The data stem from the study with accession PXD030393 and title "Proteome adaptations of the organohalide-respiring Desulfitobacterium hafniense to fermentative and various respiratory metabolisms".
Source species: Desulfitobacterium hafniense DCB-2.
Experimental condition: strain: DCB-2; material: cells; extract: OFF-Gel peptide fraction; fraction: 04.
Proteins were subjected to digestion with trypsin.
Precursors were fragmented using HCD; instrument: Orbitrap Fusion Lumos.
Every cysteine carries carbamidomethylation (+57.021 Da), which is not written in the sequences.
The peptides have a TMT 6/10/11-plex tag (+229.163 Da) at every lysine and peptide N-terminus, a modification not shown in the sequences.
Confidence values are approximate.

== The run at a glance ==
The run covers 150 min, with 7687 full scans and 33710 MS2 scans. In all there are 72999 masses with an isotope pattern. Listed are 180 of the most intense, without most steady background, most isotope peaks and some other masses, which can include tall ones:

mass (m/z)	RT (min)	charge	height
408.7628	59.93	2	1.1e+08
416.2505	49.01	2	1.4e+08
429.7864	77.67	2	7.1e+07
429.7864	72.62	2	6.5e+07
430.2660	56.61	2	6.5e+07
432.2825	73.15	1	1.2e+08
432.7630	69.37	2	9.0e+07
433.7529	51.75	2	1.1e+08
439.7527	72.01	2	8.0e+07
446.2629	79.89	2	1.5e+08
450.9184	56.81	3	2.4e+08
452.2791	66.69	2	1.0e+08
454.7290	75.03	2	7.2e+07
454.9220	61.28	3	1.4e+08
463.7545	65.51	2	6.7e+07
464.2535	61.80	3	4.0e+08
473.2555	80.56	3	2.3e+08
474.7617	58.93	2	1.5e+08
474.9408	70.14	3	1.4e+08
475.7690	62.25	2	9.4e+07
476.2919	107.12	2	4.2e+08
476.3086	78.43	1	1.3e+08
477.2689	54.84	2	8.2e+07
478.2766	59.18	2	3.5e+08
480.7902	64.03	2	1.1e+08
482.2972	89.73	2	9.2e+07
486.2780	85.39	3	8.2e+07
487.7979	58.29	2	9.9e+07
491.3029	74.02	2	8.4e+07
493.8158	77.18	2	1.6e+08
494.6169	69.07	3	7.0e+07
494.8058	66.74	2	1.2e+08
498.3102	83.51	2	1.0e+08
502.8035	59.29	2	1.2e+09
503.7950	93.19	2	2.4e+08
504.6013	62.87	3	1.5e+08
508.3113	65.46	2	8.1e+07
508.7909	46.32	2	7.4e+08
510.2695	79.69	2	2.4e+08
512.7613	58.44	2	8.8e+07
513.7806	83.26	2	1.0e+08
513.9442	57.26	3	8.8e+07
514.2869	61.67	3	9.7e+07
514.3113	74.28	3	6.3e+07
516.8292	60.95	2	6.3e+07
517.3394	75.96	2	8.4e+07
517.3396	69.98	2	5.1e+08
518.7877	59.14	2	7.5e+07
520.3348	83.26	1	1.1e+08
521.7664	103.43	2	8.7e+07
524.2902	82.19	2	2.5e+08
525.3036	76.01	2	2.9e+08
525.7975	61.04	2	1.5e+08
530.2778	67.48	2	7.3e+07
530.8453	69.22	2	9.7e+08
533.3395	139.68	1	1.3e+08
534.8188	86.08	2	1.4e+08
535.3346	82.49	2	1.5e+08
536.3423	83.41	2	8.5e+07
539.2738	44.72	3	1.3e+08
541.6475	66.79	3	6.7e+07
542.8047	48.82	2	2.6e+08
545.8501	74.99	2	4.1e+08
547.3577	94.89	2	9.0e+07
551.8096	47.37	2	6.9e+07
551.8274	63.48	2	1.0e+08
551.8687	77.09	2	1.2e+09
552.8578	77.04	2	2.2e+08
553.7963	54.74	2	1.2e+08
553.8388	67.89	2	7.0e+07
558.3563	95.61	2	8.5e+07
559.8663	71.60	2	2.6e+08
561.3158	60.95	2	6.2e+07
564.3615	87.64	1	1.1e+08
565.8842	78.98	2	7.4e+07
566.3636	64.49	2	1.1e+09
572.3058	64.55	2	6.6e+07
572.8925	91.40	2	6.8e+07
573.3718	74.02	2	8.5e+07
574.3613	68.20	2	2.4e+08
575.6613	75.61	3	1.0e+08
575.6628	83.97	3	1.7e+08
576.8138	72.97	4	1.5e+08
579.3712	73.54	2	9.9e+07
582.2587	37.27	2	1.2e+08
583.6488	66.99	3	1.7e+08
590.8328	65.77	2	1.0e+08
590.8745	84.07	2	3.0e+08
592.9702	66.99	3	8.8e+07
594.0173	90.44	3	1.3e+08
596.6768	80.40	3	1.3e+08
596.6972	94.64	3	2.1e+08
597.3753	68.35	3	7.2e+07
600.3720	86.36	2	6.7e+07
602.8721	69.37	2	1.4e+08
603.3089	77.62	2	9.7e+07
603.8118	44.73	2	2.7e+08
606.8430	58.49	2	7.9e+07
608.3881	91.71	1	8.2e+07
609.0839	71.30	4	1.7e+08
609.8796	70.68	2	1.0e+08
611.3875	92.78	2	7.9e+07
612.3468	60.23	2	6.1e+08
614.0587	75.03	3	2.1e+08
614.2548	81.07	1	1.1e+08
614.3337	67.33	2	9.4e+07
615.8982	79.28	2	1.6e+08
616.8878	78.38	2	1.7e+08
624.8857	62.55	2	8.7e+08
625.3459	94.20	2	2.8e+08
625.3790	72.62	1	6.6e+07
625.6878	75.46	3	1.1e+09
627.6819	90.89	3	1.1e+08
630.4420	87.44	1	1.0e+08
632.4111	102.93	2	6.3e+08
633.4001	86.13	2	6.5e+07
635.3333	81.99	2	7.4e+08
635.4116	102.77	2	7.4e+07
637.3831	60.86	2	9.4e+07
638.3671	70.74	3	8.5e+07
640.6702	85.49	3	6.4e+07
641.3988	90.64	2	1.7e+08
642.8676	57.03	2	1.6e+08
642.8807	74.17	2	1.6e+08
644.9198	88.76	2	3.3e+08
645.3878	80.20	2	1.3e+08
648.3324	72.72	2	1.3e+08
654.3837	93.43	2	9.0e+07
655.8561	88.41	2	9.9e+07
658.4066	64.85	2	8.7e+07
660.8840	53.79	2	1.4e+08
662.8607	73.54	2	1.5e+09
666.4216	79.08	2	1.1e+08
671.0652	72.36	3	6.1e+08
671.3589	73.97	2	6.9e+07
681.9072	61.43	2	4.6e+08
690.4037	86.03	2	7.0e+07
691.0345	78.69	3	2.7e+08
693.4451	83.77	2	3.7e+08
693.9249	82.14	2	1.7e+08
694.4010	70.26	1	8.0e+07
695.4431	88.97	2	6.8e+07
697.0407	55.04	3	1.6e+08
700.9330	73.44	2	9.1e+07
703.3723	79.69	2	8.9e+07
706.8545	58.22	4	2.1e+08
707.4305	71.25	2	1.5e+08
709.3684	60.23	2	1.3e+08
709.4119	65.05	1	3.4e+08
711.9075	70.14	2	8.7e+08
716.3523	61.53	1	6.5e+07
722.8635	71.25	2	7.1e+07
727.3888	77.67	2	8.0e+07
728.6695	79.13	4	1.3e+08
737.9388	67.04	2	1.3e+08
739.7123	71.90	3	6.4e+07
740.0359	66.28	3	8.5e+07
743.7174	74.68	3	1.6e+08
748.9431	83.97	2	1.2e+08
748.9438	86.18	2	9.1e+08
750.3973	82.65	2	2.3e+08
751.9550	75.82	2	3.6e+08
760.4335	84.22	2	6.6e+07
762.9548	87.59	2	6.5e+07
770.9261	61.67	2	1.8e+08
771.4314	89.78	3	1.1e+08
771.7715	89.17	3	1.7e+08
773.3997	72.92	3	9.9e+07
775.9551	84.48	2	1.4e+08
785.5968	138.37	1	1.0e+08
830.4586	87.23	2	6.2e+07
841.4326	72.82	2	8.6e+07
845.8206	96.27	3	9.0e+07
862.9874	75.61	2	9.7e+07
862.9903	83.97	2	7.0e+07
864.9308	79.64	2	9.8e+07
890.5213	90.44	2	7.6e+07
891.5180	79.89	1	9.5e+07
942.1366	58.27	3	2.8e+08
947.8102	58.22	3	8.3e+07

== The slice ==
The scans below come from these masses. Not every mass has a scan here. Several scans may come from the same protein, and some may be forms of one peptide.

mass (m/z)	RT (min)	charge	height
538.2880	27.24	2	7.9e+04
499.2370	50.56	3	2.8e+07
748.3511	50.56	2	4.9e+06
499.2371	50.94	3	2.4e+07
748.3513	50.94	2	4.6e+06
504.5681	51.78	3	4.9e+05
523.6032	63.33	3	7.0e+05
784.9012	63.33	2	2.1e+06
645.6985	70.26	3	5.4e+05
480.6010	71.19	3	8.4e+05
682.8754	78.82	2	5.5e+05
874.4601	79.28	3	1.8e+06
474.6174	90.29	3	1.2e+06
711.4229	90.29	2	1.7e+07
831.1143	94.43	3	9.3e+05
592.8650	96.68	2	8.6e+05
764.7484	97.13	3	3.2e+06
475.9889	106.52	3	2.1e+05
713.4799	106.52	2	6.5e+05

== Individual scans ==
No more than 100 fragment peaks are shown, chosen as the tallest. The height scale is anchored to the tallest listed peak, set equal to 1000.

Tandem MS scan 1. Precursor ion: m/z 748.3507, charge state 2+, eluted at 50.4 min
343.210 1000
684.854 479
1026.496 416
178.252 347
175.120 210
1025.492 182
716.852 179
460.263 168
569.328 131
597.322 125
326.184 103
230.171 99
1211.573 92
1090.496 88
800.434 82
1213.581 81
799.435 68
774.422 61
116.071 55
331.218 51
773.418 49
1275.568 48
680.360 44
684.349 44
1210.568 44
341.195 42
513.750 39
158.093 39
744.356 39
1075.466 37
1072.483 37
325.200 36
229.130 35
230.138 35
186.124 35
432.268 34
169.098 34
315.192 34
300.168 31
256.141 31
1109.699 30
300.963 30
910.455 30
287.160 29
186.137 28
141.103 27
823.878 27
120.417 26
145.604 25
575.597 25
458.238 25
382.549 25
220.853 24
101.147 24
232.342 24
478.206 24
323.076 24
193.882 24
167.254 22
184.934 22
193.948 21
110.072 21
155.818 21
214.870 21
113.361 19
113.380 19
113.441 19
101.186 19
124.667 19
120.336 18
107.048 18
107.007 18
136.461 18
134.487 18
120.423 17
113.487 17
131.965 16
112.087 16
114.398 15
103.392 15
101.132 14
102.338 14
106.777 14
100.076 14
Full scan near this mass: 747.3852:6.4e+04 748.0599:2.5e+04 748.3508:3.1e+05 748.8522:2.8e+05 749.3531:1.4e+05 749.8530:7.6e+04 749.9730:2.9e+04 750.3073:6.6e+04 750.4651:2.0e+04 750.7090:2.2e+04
What it could be:
1. TEHM(+15.99)FM(+15.99)DPAR: confident
From: Pyruvate, phosphate dikinase (Dhaf_4251, B8FUI7)
Fragment ions:
343.210	y3
175.120	y1
460.263	b2
569.328	a3
597.322	b3
326.184	y3-NH3
230.171	whole tag
331.218	b1
680.360	b4-CH4SO
158.093	y1-NH3
744.356	b4
325.200	y3-H2O
229.130	y2-NH3
432.268	a2
458.238	y4
110.072	imm(H)
112.087	imm(R-NH3)

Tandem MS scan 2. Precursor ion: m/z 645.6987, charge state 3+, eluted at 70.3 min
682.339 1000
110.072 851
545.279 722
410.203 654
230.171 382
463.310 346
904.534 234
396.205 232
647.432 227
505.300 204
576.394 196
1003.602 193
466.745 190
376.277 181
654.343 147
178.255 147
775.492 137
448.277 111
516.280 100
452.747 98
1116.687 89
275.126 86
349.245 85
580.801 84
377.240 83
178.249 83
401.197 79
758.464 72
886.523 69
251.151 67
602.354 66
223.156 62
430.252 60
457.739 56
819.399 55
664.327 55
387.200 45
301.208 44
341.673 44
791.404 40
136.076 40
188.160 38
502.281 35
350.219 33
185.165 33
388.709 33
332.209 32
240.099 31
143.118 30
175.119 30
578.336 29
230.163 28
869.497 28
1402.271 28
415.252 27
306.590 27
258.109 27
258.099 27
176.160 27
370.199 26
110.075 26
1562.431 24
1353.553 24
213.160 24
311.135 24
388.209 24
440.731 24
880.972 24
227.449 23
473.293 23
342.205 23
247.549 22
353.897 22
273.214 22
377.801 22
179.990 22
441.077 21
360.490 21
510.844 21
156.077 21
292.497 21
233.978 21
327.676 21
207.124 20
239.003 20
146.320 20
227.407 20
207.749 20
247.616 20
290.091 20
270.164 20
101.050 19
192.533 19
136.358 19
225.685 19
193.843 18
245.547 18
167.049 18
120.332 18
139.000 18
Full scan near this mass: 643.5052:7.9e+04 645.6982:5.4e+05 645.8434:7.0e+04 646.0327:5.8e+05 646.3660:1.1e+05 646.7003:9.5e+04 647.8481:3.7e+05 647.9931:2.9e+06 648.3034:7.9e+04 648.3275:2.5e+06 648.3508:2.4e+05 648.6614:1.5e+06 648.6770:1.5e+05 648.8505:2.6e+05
What it could be:
1. AEDHHLVEQALSK: confident
From: ABC transporter related (Dhaf_2999, B8FYU9)
Fragment ions:
682.339	b4
110.072	imm(H)
545.279	b3
410.203	b5++
230.171	whole tag
463.310	y2
904.534	y6
647.432	y4
576.394	y3
1003.602	y7
466.745	b6++
376.277	y1
654.343	a4
775.492	y5
516.280	b7++
1116.687	y8
275.126	internal HH
580.801	b8++
401.197	b5-H2O++
758.464	y5-NH3
886.523	y6-H2O
251.151	internal HL
223.156	y2-H2O++
430.252	b2
457.739	b6-H2O++
819.399	b5
664.327	b4-H2O
301.208	b1
341.673	b4++
791.404	a5
350.219	internal HLV
185.165	internal LV-CO
240.099	internal EQ-H2O
258.109	internal EQ
213.160	internal LV
388.209	internal HHL
342.205	internal LVE
273.214	a1

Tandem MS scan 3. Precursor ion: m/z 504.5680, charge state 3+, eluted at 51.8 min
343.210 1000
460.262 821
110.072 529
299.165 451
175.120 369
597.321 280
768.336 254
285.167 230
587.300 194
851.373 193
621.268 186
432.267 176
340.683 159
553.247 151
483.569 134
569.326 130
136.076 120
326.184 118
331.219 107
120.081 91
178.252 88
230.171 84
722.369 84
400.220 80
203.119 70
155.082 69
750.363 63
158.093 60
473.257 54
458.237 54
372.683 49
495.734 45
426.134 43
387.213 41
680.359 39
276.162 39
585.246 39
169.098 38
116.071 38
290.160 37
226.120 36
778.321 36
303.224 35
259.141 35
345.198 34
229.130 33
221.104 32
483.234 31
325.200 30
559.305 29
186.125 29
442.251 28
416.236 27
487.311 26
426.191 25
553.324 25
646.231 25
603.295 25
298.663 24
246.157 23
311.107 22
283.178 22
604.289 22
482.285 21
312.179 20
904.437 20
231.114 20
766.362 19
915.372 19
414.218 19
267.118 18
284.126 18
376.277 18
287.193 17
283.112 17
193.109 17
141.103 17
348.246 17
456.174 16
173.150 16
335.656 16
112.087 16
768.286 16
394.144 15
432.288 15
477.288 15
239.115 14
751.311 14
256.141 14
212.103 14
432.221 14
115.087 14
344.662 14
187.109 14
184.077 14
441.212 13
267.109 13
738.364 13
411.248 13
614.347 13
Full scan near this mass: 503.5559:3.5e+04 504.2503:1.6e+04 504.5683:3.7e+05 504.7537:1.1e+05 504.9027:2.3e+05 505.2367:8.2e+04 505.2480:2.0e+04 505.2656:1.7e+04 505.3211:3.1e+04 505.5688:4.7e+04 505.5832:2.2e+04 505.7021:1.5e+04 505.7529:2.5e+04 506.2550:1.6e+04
Compared with scan 1, the neutral mass is about 16.00 Da heavier. Recurring here: that scan's b1, b2, b3, y1, y3 and y4.
What it could be:
1. TEHM(+15.99)FM(+31.99)DPAR: fairly confident
From: Pyruvate, phosphate dikinase (Dhaf_4251, B8FUI7)
Fragment ions:
343.210	y3
460.262	b2
110.072	imm(H)
299.165	b3++
175.120	y1
597.321	b3
768.336	y6
851.373	y7-CH4SO
621.268	y5
432.267	a2
569.326	a3
326.184	y3-NH3
331.219	b1
120.081	imm(F)
230.171	whole tag
158.093	y1-NH3
458.237	y4
372.683	b4++
426.134	internal FM(+31.99)D
680.359	b4-CH4SO
585.246	b7++
169.098	internal PA
290.160	b3-H2O++
303.224	a1
229.130	y2-NH3
483.234	p-CH4SO+++
325.200	y3-H2O
442.251	b2-H2O
246.157	y2
311.107	internal FM(+31.99)
915.372	y7
284.126	internal DPA
283.112	internal FM(+31.99)-CO
141.103	internal PA-CO
112.087	imm(R-NH3)
239.115	internal EH-CO
751.311	y6-NH3
441.212	y4-NH3
267.109	internal EH

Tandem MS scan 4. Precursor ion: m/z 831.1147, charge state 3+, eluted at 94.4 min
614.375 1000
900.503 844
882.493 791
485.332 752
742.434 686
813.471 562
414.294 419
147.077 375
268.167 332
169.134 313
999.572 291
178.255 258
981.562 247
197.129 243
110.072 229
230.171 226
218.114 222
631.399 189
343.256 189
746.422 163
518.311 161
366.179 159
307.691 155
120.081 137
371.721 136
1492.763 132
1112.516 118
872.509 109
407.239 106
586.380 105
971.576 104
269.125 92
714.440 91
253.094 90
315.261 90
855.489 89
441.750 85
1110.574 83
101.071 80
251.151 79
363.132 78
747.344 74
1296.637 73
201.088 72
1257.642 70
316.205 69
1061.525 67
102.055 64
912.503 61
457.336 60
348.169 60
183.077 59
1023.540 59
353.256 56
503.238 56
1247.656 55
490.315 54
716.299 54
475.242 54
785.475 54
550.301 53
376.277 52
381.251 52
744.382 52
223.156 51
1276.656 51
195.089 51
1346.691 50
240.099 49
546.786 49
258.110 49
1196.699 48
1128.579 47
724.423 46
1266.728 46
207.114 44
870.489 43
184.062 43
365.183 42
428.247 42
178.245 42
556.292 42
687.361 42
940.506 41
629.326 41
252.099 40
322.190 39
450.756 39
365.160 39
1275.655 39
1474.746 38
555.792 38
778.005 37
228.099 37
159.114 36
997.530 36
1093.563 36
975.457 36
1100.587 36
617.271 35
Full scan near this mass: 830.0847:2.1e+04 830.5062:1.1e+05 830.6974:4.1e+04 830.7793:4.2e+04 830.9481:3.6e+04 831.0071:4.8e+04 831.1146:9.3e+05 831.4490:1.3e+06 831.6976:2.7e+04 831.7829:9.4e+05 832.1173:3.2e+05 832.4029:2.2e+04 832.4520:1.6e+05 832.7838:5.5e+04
What it could be:
1. LAAEQASVPVALHLDHGTSFAQ: confident
From: Fructose-1,6-bisphosphate aldolase, class II (Dhaf_4839, B8FZ82)
Fragment ions:
614.375	b4
900.503	b7
882.493	b7-H2O
485.332	b3
742.434	b5
813.471	b6
414.294	b2
147.077	y1
268.167	internal PVA
169.134	internal VP-CO
999.572	b8
981.562	b8-H2O
197.129	internal VP
110.072	imm(H)
230.171	whole tag
218.114	y2
631.399	internal PVALHL
343.256	b1
518.311	internal PVALH
366.179	internal HLD
120.081	imm(F)
1492.763	y14
1112.516	y10
872.509	a7
586.380	a4
971.576	a8
714.440	a5
253.094	internal DH
315.261	a1
101.071	imm(Q)
251.151	internal LH
747.344	y7
1296.637	y12
201.088	y2-NH3
102.055	imm(E)
457.336	a3
503.238	internal HLDH
785.475	a6
381.251	internal PVAL
223.156	internal LH-CO
195.089	internal HG
240.099	internal EQ-H2O
258.110	internal EQ
724.423	b5-H2O
1266.728	b11
365.183	y3
322.190	internal ALH
1474.746	y14-H2O
975.457	y9

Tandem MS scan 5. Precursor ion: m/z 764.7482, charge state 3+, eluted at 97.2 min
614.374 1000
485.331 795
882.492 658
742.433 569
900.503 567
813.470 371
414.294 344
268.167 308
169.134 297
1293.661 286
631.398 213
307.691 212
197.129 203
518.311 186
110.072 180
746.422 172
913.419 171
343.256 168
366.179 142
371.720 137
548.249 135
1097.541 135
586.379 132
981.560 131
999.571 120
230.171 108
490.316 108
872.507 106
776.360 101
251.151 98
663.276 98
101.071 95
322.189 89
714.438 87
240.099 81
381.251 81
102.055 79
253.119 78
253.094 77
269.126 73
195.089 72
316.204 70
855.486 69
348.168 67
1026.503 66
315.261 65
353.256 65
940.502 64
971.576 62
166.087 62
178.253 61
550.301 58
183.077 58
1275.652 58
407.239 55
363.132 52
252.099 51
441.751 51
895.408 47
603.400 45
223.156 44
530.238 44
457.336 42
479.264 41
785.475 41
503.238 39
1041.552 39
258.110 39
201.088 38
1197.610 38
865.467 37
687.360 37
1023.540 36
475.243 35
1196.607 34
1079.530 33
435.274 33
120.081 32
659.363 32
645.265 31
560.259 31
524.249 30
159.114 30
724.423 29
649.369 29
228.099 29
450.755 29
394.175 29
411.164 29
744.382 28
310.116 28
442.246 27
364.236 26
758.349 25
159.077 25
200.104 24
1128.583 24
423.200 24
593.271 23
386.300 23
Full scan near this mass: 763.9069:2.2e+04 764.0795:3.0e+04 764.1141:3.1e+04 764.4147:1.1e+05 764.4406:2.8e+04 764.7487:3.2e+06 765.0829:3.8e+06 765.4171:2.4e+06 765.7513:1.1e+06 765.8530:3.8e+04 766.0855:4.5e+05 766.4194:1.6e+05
Against scan 4, the neutral mass is about 199.10 Da lighter. Shared peaks include that scan's b1, b2, b3, b4, b5, b6, b7 and b8. Shifted by that mass: scan 4's y3 to 166.087 (y1 here), y7 to 548.249 (y5 here), y9 to 776.360 (y7 here), y10 to 913.419 (y8 here), y12 to 1097.541 (y10 here).
What it could be:
1. LAAEQASVPVALHLDHGTSF: confident
From: Fructose-1,6-bisphosphate aldolase, class II (Dhaf_4839, B8FZ82)
Fragment ions:
614.374	b4
485.331	b3
882.492	b7-H2O
742.433	b5
900.503	b7
813.470	b6
414.294	b2
268.167	internal PVA
169.134	internal VP-CO
1293.661	y12
631.398	internal PVALHL
197.129	internal VP
518.311	internal PVALH
110.072	imm(H)
913.419	y8
343.256	b1
366.179	internal HLD
548.249	y5
1097.541	y10
586.379	a4
981.560	b8-H2O
999.571	b8
230.171	whole tag
872.507	a7
776.360	y7
251.151	internal LH
663.276	y6
101.071	imm(Q)
322.189	internal ALH
714.438	a5
240.099	internal EQ-H2O
381.251	internal PVAL
102.055	imm(E)
253.119	y2
253.094	internal DH
195.089	internal HG
1026.503	y9
315.261	a1
971.576	a8
166.087	y1
183.077	internal AE-H2O
1275.652	y12-H2O
895.408	y8-H2O
223.156	internal LH-CO
530.238	y5-H2O
457.336	a3
479.264	internal LHLD
785.475	a6
503.238	internal HLDH
258.110	internal EQ
201.088	internal AE
1197.610	y11 isotope
1196.607	y11
1079.530	y10-H2O
435.274	internal ALHL
120.081	imm(F)
645.265	y6-H2O
724.423	b5-H2O
411.164	internal DHGT
310.116	internal DHG
364.236	internal LHL
758.349	y7-H2O
159.077	internal AS
200.104	internal QA
423.200	internal LDHG
386.300	a2

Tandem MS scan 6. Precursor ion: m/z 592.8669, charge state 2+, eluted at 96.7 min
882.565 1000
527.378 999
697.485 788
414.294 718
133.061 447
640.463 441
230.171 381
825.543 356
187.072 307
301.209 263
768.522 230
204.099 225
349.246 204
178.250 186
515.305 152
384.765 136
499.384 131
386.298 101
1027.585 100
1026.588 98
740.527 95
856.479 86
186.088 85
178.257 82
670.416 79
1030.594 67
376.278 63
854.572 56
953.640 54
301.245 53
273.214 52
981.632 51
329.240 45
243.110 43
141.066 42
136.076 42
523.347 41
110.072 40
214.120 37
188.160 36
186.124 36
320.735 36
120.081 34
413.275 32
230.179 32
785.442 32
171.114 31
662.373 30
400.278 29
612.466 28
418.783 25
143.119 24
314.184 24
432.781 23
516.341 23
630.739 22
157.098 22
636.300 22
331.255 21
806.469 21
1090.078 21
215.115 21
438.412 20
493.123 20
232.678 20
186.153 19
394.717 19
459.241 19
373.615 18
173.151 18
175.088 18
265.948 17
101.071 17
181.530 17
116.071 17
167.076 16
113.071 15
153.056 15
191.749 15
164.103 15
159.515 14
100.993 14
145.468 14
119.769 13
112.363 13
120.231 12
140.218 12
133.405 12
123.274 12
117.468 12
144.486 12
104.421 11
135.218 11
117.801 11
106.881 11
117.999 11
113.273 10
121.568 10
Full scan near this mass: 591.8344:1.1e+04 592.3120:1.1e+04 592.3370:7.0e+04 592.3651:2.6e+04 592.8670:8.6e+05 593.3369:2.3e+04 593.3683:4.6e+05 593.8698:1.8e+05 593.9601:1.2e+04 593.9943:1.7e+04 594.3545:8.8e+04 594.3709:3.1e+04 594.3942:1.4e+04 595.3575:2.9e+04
What it could be:
1. ALIIGAGGVAN: confident
From: Saccharopine dehydrogenase (Dhaf_1555, B8FP80)
Fragment ions:
882.565	b8
527.378	b3
697.485	b5
414.294	b2
133.061	y1
640.463	b4
230.171	whole tag
825.543	b7
187.072	y2-NH3
301.209	b1
768.522	b6
204.099	y2
499.384	a3
386.298	a2
740.527	a6
186.088	y2-H2O
854.572	a8
953.640	a9
273.214	a1
981.632	b9
243.110	internal GAGG
214.120	internal GGV
171.114	internal IG
612.466	a4
143.119	internal IG-CO
157.098	internal GV

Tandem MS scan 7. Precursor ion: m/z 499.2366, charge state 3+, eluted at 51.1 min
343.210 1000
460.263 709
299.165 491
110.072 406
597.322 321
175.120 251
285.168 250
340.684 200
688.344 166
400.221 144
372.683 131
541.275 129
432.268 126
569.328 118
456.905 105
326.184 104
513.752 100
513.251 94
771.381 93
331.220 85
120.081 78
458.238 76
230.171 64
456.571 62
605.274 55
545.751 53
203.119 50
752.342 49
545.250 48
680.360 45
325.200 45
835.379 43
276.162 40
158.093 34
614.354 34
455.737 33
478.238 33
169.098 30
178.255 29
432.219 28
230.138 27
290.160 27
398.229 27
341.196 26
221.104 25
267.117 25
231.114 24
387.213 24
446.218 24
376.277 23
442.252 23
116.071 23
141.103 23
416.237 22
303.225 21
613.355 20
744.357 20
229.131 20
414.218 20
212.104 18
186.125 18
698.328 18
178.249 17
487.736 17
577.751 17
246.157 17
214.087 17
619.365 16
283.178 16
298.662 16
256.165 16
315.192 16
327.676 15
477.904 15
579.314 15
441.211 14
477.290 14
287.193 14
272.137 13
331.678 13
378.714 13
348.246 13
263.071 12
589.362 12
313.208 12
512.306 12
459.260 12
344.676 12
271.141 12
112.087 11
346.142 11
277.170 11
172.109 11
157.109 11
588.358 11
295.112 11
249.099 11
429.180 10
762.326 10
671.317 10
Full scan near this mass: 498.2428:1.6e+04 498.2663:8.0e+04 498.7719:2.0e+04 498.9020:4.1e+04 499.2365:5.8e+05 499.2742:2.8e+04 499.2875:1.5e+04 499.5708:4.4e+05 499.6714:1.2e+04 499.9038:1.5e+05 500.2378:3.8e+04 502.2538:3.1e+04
Same neutral mass as scan 1, in a different charge state. The peaks in common include scan 1's b1, b2, b3, b4, y1, y3 and y4.
What it could be:
1. TEHM(+15.99)FM(+15.99)DPAR: confident
From: Pyruvate, phosphate dikinase (Dhaf_4251, B8FUI7)
Fragment ions:
343.210	y3
460.263	b2
299.165	b3++
110.072	imm(H)
597.322	b3
175.120	y1
688.344	y6-CH4SO
372.683	b4++
541.275	y5-CH4SO
432.268	a2
569.328	a3
326.184	y3-NH3
331.220	b1
120.081	imm(F)
458.238	y4
230.171	whole tag
605.274	y5
752.342	y6
680.360	b4-CH4SO
325.200	y3-H2O
835.379	y7-CH4SO
158.093	y1-NH3
169.098	internal PA
290.160	b3-H2O++
267.117	internal M(+15.99)F-CO
446.218	b5++
442.252	b2-H2O
141.103	internal PA-CO
303.225	a1
744.357	b4
229.131	y2-NH3
246.157	y2
477.904	p-CH4SO+++
579.314	b3-H2O
441.211	y4-NH3
263.071	internal M(+15.99)D
112.087	imm(R-NH3)
172.109	y3++
157.109	y1-H2O
295.112	internal M(+15.99)F

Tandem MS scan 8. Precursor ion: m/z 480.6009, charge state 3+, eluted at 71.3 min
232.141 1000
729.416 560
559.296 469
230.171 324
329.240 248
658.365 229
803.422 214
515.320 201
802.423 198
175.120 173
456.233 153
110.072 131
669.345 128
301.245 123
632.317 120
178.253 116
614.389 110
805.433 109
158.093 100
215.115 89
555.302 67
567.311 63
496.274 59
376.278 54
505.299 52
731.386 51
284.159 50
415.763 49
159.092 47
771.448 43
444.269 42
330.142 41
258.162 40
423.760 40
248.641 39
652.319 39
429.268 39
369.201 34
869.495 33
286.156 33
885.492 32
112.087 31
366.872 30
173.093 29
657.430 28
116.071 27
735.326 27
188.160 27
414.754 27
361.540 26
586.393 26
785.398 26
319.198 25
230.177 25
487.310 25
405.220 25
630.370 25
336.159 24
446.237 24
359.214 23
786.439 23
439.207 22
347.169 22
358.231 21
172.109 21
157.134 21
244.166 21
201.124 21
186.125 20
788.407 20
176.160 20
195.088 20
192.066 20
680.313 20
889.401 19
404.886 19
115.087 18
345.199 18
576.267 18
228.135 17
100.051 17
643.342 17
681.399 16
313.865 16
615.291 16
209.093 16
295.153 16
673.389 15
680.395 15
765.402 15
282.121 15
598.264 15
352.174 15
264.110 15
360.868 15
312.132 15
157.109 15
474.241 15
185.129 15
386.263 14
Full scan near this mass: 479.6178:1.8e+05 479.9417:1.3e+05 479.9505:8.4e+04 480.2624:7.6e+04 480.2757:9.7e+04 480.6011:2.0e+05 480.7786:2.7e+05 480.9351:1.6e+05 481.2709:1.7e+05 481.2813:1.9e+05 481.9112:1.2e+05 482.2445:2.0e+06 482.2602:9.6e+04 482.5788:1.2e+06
What it could be:
1. VDDVINVSGHR: confident
From: Acetyl-coenzyme A synthetase (acsA, B8FTY5)
Fragment ions:
559.296	b3
230.171	whole tag
329.240	b1
658.365	b4
175.120	y1
456.233	y4
110.072	imm(H)
669.345	y6
301.245	a1
158.093	y1-NH3
555.302	y5
771.448	b5
444.269	b2
652.319	y6-NH3
369.201	y3
885.492	b6
112.087	imm(R-NH3)
630.370	a4
439.207	y4-NH3
295.153	y2-NH3
765.402	y7-NH3
282.121	internal SGH
352.174	y3-NH3
264.110	internal SGH-H2O
157.109	y1-H2O

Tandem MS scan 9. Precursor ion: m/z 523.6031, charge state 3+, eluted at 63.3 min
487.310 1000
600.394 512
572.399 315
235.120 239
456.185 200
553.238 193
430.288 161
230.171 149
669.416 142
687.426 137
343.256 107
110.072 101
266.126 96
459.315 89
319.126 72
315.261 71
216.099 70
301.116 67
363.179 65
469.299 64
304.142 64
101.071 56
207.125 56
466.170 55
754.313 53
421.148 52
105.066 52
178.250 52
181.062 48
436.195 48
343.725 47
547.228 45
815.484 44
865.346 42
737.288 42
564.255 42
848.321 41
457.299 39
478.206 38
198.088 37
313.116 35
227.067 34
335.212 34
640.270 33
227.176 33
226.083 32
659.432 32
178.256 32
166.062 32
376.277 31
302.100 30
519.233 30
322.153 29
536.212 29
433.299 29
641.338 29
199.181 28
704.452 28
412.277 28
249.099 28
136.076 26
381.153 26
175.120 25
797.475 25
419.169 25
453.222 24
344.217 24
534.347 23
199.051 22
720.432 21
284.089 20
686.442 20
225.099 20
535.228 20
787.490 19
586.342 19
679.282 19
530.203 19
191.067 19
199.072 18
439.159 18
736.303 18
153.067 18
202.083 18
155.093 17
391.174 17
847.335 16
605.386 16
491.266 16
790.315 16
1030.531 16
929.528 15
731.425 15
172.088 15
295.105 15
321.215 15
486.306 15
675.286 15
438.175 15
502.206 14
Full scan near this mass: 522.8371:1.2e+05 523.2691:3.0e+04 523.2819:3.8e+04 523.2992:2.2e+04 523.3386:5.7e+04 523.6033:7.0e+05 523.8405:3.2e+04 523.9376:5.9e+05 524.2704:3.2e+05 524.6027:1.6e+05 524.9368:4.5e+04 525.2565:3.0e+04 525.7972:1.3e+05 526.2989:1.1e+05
What it could be:
1. ISGLSQNSPHQDG: confident
From: Uncharacterized protein (Dhaf_3208, B8G1H5)
Fragment ions:
487.310	b3
600.394	b4
572.399	a4
235.120	internal PH
456.185	y4
553.238	y5
430.288	b2
230.171	whole tag
669.416	b5-H2O
687.426	b5
343.256	b1
110.072	imm(H)
266.126	internal HQ
459.315	a3
319.126	y3
315.261	a1
216.099	internal SQ
301.116	y3-H2O
363.179	internal PHQ
469.299	b3-H2O
304.142	internal SPH-H2O
101.071	imm(Q)
207.125	internal PH-CO
754.313	y7
436.195	internal NSPH
815.484	b6
865.346	y8-NH3
737.288	y7-NH3
478.206	internal PHQD
198.088	internal SQ-H2O
640.270	y6
659.432	a5
302.100	y3-NH3
322.153	internal SPH
536.212	y5-NH3
412.277	b2-H2O
381.153	internal HQD
797.475	b6-H2O
535.228	y5-H2O
787.490	a6
191.067	y2
439.159	y4-NH3
736.303	y7-H2O
202.083	internal NS
929.528	b7
438.175	y4-H2O

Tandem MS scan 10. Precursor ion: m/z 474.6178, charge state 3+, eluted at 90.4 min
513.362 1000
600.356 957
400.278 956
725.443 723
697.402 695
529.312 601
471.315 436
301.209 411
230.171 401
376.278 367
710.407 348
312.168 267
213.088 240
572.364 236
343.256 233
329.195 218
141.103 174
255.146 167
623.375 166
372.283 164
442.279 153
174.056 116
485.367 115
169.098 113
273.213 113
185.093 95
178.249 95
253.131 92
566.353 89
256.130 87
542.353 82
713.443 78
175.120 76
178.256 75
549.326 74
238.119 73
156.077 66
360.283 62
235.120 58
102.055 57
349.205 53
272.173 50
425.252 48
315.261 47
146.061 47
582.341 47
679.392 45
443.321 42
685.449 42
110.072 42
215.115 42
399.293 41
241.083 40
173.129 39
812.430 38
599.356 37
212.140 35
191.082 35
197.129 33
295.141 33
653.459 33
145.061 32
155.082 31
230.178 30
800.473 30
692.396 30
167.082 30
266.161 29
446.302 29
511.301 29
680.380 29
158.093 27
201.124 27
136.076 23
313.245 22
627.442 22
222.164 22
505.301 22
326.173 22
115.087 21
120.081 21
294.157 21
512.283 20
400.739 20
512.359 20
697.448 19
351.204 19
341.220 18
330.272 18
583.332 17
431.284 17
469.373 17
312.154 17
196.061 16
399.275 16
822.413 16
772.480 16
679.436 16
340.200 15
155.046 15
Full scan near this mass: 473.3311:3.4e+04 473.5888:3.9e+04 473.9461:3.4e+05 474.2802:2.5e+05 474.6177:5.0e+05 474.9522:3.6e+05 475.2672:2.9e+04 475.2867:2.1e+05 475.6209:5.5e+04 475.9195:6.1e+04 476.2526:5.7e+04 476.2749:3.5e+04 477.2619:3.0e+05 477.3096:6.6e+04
What it could be:
1. AVLPDPASLGPR: confident
From: Saccharopine dehydrogenase (Dhaf_1555, B8FP80)
Fragment ions:
513.362	b3
400.278	b2
725.443	b5
697.402	y7
529.312	y5
301.209	b1
230.171	whole tag
312.168	y3-NH3
213.088	internal PD
329.195	y3
141.103	internal PA-CO
255.146	y2-NH3
372.283	a2
442.279	y4
485.367	a3
169.098	internal PA
273.213	a1
185.093	internal PD-CO
256.130	internal PAS
175.120	y1
238.119	internal PAS-H2O
349.205	y7++
272.173	y2
425.252	y4-NH3
582.341	y6-H2O
679.392	y7-H2O
173.129	internal SL-CO
812.430	y8
155.082	internal GP
511.301	y5-H2O
680.380	y7-NH3
158.093	y1-NH3
201.124	internal SL
326.173	internal LPD
512.283	y5-NH3
697.448	a5
340.200	y7-H2O++

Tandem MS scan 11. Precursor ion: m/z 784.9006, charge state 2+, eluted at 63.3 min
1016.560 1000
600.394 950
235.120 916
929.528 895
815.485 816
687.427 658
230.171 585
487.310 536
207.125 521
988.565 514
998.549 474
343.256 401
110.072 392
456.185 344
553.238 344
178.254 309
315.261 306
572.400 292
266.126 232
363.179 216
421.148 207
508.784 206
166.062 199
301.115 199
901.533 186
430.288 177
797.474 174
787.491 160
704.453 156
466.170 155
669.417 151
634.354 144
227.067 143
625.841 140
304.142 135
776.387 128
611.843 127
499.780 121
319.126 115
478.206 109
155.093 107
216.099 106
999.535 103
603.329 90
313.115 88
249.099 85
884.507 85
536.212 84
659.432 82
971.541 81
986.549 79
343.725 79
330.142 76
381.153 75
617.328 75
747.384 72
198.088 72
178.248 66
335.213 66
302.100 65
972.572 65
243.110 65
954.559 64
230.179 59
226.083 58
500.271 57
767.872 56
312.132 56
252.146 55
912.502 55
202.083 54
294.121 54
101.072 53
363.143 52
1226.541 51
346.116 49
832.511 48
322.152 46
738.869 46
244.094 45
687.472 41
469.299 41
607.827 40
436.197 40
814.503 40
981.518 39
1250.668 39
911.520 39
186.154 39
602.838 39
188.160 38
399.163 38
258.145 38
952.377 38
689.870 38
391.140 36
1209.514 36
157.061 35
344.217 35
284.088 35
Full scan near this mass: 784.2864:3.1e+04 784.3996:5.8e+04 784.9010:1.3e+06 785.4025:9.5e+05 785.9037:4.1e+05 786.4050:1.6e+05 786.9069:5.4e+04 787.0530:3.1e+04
The same neutral mass as scan 9, in a different charge state and at about the same time. The peaks in common include that scan's b3, b4, b5, b6, b7, y3, y4 and y5.
What it could be:
1. ISGLSQNSPHQDG: confident
From: Uncharacterized protein (Dhaf_3208, B8G1H5)
Fragment ions:
1016.560	b8
600.394	b4
235.120	internal PH
929.528	b7
815.485	b6
687.427	b5
230.171	whole tag
487.310	b3
207.125	internal PH-CO
988.565	a8
998.549	b8-H2O
343.256	b1
110.072	imm(H)
456.185	y4
553.238	y5
315.261	a1
572.400	a4
266.126	internal HQ
363.179	internal PHQ
301.115	y3-H2O
901.533	a7
430.288	b2
797.474	b6-H2O
787.491	a6
669.417	b5-H2O
625.841	b10++
304.142	internal SPH-H2O
776.387	p-NH3++
319.126	y3
478.206	internal PHQD
216.099	internal SQ
999.535	b8-NH3
536.212	y5-NH3
659.432	a5
330.142	internal SQN
381.153	internal HQD
617.328	b10-NH3++
747.384	b12++
198.088	internal SQ-H2O
302.100	y3-NH3
243.110	internal QN
312.132	internal SQN-H2O
912.502	b7-NH3
202.083	internal NS
101.072	imm(Q)
1226.541	y12
322.152	internal SPH
738.869	b12-NH3++
244.094	internal QD
469.299	b3-H2O
436.197	internal NSPH
1250.668	b10
911.520	b7-H2O
258.145	internal SGL
952.377	y9-NH3
689.870	b11++
1209.514	y12-NH3

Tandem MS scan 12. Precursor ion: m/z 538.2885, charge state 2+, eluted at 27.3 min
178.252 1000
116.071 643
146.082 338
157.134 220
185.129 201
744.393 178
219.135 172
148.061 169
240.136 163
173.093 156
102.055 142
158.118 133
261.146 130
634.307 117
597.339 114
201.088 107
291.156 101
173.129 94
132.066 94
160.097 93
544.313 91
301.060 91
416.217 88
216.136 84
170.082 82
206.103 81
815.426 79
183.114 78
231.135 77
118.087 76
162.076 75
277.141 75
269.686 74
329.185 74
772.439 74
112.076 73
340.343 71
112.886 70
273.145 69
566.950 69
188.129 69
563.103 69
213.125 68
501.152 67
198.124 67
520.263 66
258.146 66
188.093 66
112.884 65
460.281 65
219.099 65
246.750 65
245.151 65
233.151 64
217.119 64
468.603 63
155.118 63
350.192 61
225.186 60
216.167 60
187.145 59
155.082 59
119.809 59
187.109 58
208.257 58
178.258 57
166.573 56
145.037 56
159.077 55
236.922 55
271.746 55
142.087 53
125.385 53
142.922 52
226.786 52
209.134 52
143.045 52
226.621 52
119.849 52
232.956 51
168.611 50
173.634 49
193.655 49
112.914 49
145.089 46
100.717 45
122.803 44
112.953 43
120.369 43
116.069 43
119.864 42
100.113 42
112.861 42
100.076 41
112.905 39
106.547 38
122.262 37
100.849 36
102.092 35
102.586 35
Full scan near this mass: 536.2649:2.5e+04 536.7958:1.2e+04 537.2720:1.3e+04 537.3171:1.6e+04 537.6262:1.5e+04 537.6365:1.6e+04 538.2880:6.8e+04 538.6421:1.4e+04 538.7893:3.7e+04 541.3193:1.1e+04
What it could be: no confident match

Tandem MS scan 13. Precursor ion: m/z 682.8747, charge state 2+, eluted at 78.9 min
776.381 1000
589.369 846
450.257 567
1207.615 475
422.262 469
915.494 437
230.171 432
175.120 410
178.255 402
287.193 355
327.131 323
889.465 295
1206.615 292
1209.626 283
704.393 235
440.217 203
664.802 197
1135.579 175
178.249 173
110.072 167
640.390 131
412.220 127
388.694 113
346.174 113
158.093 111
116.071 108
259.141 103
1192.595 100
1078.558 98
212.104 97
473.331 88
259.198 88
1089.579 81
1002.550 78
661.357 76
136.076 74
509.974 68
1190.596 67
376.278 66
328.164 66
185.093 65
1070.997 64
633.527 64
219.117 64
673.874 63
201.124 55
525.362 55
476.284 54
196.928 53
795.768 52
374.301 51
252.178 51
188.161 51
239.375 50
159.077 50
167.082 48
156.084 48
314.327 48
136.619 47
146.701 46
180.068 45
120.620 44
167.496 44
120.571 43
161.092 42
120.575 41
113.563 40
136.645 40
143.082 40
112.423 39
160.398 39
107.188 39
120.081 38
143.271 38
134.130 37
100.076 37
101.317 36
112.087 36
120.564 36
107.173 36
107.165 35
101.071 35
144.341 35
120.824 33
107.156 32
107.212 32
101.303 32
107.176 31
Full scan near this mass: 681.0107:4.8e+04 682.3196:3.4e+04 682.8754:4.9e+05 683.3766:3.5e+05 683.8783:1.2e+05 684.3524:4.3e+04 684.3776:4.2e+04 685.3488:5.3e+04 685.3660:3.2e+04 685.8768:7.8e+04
What it could be:
1. GYPNDLLSTR: confident
From: Cupin 2 conserved barrel domain protein (Dhaf_1181, B8G124)
Fragment ions:
776.381	b5
589.369	y5
450.257	b2
422.262	a2
915.494	y8
230.171	whole tag
175.120	y1
287.193	b1
327.131	internal PND
889.465	b6
704.393	y6
440.217	internal PNDL
346.174	y3-NH3
158.093	y1-NH3
259.141	y2-NH3
1078.558	y9
212.104	internal PN
259.198	a1
1089.579	b8
1002.550	b7
661.357	b4
136.076	imm(Y)
673.874	p-H2O++
201.124	internal LS
476.284	y4
112.087	imm(R-NH3)

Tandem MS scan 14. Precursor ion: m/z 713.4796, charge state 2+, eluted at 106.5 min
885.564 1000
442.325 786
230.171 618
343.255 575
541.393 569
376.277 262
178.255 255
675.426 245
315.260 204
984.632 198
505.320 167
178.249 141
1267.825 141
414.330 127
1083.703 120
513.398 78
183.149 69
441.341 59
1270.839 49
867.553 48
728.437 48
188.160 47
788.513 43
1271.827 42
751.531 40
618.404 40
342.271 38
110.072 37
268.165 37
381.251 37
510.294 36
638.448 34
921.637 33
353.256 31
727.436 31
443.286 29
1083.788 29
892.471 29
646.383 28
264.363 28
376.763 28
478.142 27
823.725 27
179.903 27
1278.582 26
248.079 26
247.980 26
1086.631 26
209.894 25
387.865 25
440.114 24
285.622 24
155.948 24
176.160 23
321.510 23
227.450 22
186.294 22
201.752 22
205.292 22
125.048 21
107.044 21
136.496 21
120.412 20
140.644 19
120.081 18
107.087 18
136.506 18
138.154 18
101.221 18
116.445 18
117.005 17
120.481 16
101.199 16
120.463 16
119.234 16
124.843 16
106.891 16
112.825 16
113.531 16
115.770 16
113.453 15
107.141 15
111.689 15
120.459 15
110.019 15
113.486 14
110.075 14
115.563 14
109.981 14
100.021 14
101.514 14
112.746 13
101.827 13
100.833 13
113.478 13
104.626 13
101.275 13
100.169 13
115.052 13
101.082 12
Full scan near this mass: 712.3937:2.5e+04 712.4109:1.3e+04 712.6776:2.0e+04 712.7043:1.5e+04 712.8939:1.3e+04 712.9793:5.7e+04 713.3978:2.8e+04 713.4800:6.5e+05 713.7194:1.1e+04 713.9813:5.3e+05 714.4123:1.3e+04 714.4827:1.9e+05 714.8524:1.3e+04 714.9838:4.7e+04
What it could be:
1. LVVPIGLEK: confident
From: Uncharacterized protein (Dhaf_2823, B8FXC8)
Fragment ions:
885.564	y6
442.325	b2
230.171	whole tag
343.255	b1
541.393	b3
376.277	y1
675.426	y4
315.260	a1
984.632	y7
505.320	y2
414.330	a2
1083.703	y8
513.398	a3
867.553	y6-H2O
788.513	y5
751.531	b5
618.404	y3
268.165	internal PIG
381.251	internal PIGL
510.294	internal PIGLE
638.448	b4
921.637	b7
443.286	y6++

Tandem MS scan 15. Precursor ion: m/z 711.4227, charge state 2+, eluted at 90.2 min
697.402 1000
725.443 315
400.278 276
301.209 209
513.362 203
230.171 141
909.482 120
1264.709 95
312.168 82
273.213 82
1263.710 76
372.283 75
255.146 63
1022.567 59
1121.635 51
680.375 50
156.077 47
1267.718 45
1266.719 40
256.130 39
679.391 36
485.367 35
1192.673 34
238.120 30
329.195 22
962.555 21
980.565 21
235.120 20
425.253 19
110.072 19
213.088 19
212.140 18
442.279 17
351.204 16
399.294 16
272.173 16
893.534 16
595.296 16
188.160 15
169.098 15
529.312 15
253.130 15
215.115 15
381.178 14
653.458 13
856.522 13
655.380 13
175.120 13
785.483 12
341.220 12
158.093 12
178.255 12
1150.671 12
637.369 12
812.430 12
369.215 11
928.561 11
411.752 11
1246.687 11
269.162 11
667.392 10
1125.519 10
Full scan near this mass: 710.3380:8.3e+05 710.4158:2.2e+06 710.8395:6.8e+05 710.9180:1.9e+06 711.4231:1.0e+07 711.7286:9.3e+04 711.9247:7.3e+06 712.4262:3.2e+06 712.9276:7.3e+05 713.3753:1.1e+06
The same neutral mass as scan 10, at another charge and at about the same time. The peaks in common include that scan's b5, y1, y2, y3, y4, y5, y7 and y8.
What it could be:
1. AVLPDPASLGPR: confident
From: Saccharopine dehydrogenase (Dhaf_1555, B8FP80)
Fragment ions:
697.402	y7
725.443	b5
400.278	b2
301.209	b1
513.362	b3
230.171	whole tag
909.482	y9
312.168	y3-NH3
273.213	a1
372.283	a2
255.146	y2-NH3
1022.567	y10
1121.635	y11
680.375	y7-NH3
256.130	internal PAS
679.391	y7-H2O
485.367	a3
238.120	internal PAS-H2O
329.195	y3
962.555	b8-H2O
980.565	b8
425.253	y4-NH3
213.088	internal PD
442.279	y4
272.173	y2
893.534	b7
169.098	internal PA
529.312	y5
381.178	internal PDPA
175.120	y1
158.093	y1-NH3
1150.671	b10
812.430	y8
369.215	internal PASL

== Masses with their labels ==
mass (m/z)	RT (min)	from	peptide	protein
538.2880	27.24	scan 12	unlabelled	-
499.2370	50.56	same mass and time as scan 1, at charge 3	TEHM(+15.99)FM(+15.99)DPAR	Pyruvate, phosphate dikinase (B8FUI7)
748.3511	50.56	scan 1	TEHM(+15.99)FM(+15.99)DPAR	Pyruvate, phosphate dikinase (B8FUI7)
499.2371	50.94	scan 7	TEHM(+15.99)FM(+15.99)DPAR	Pyruvate, phosphate dikinase (B8FUI7)
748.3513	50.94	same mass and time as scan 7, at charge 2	TEHM(+15.99)FM(+15.99)DPAR	Pyruvate, phosphate dikinase (B8FUI7)
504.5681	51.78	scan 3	TEHM(+15.99)FM(+31.99)DPAR	Pyruvate, phosphate dikinase (B8FUI7)
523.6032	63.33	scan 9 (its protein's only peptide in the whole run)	ISGLSQNSPHQDG	Uncharacterized protein (B8G1H5) (rests on one peptide)
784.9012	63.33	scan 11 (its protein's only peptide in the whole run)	ISGLSQNSPHQDG	Uncharacterized protein (B8G1H5) (rests on one peptide)
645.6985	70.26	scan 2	AEDHHLVEQALSK	ABC transporter related (B8FYU9)
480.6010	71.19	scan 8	VDDVINVSGHR	acsA
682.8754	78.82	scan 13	GYPNDLLSTR	Cupin 2 conserved barrel domain protein (B8G124)
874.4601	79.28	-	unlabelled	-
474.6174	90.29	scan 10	AVLPDPASLGPR	Saccharopine dehydrogenase (B8FP80)
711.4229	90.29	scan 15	AVLPDPASLGPR	Saccharopine dehydrogenase (B8FP80)
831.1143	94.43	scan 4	LAAEQASVPVALHLDHGTSFAQ	Fructose-1,6-bisphosphate aldolase, class II (B8FZ82)
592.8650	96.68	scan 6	ALIIGAGGVAN	Saccharopine dehydrogenase (B8FP80)
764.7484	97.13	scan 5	LAAEQASVPVALHLDHGTSF	Fructose-1,6-bisphosphate aldolase, class II (B8FZ82)
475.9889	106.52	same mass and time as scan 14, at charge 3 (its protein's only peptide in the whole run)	LVVPIGLEK	Uncharacterized protein (B8FXC8) (rests on one peptide)
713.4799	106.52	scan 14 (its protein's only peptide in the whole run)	LVVPIGLEK	Uncharacterized protein (B8FXC8) (rests on one peptide)

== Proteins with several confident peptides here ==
- Scans 4 and 5: 2 peptides of Fructose-1,6-bisphosphate aldolase, class II (Dhaf_4839, B8FZ82). These scans cover residues 68-89 of its 284 residues.
- Scans 6, 10 and 15: 2 peptides of Saccharopine dehydrogenase (Dhaf_1555, B8FP80). These scans cover residues 4-14 and 289-300 of its 401 residues.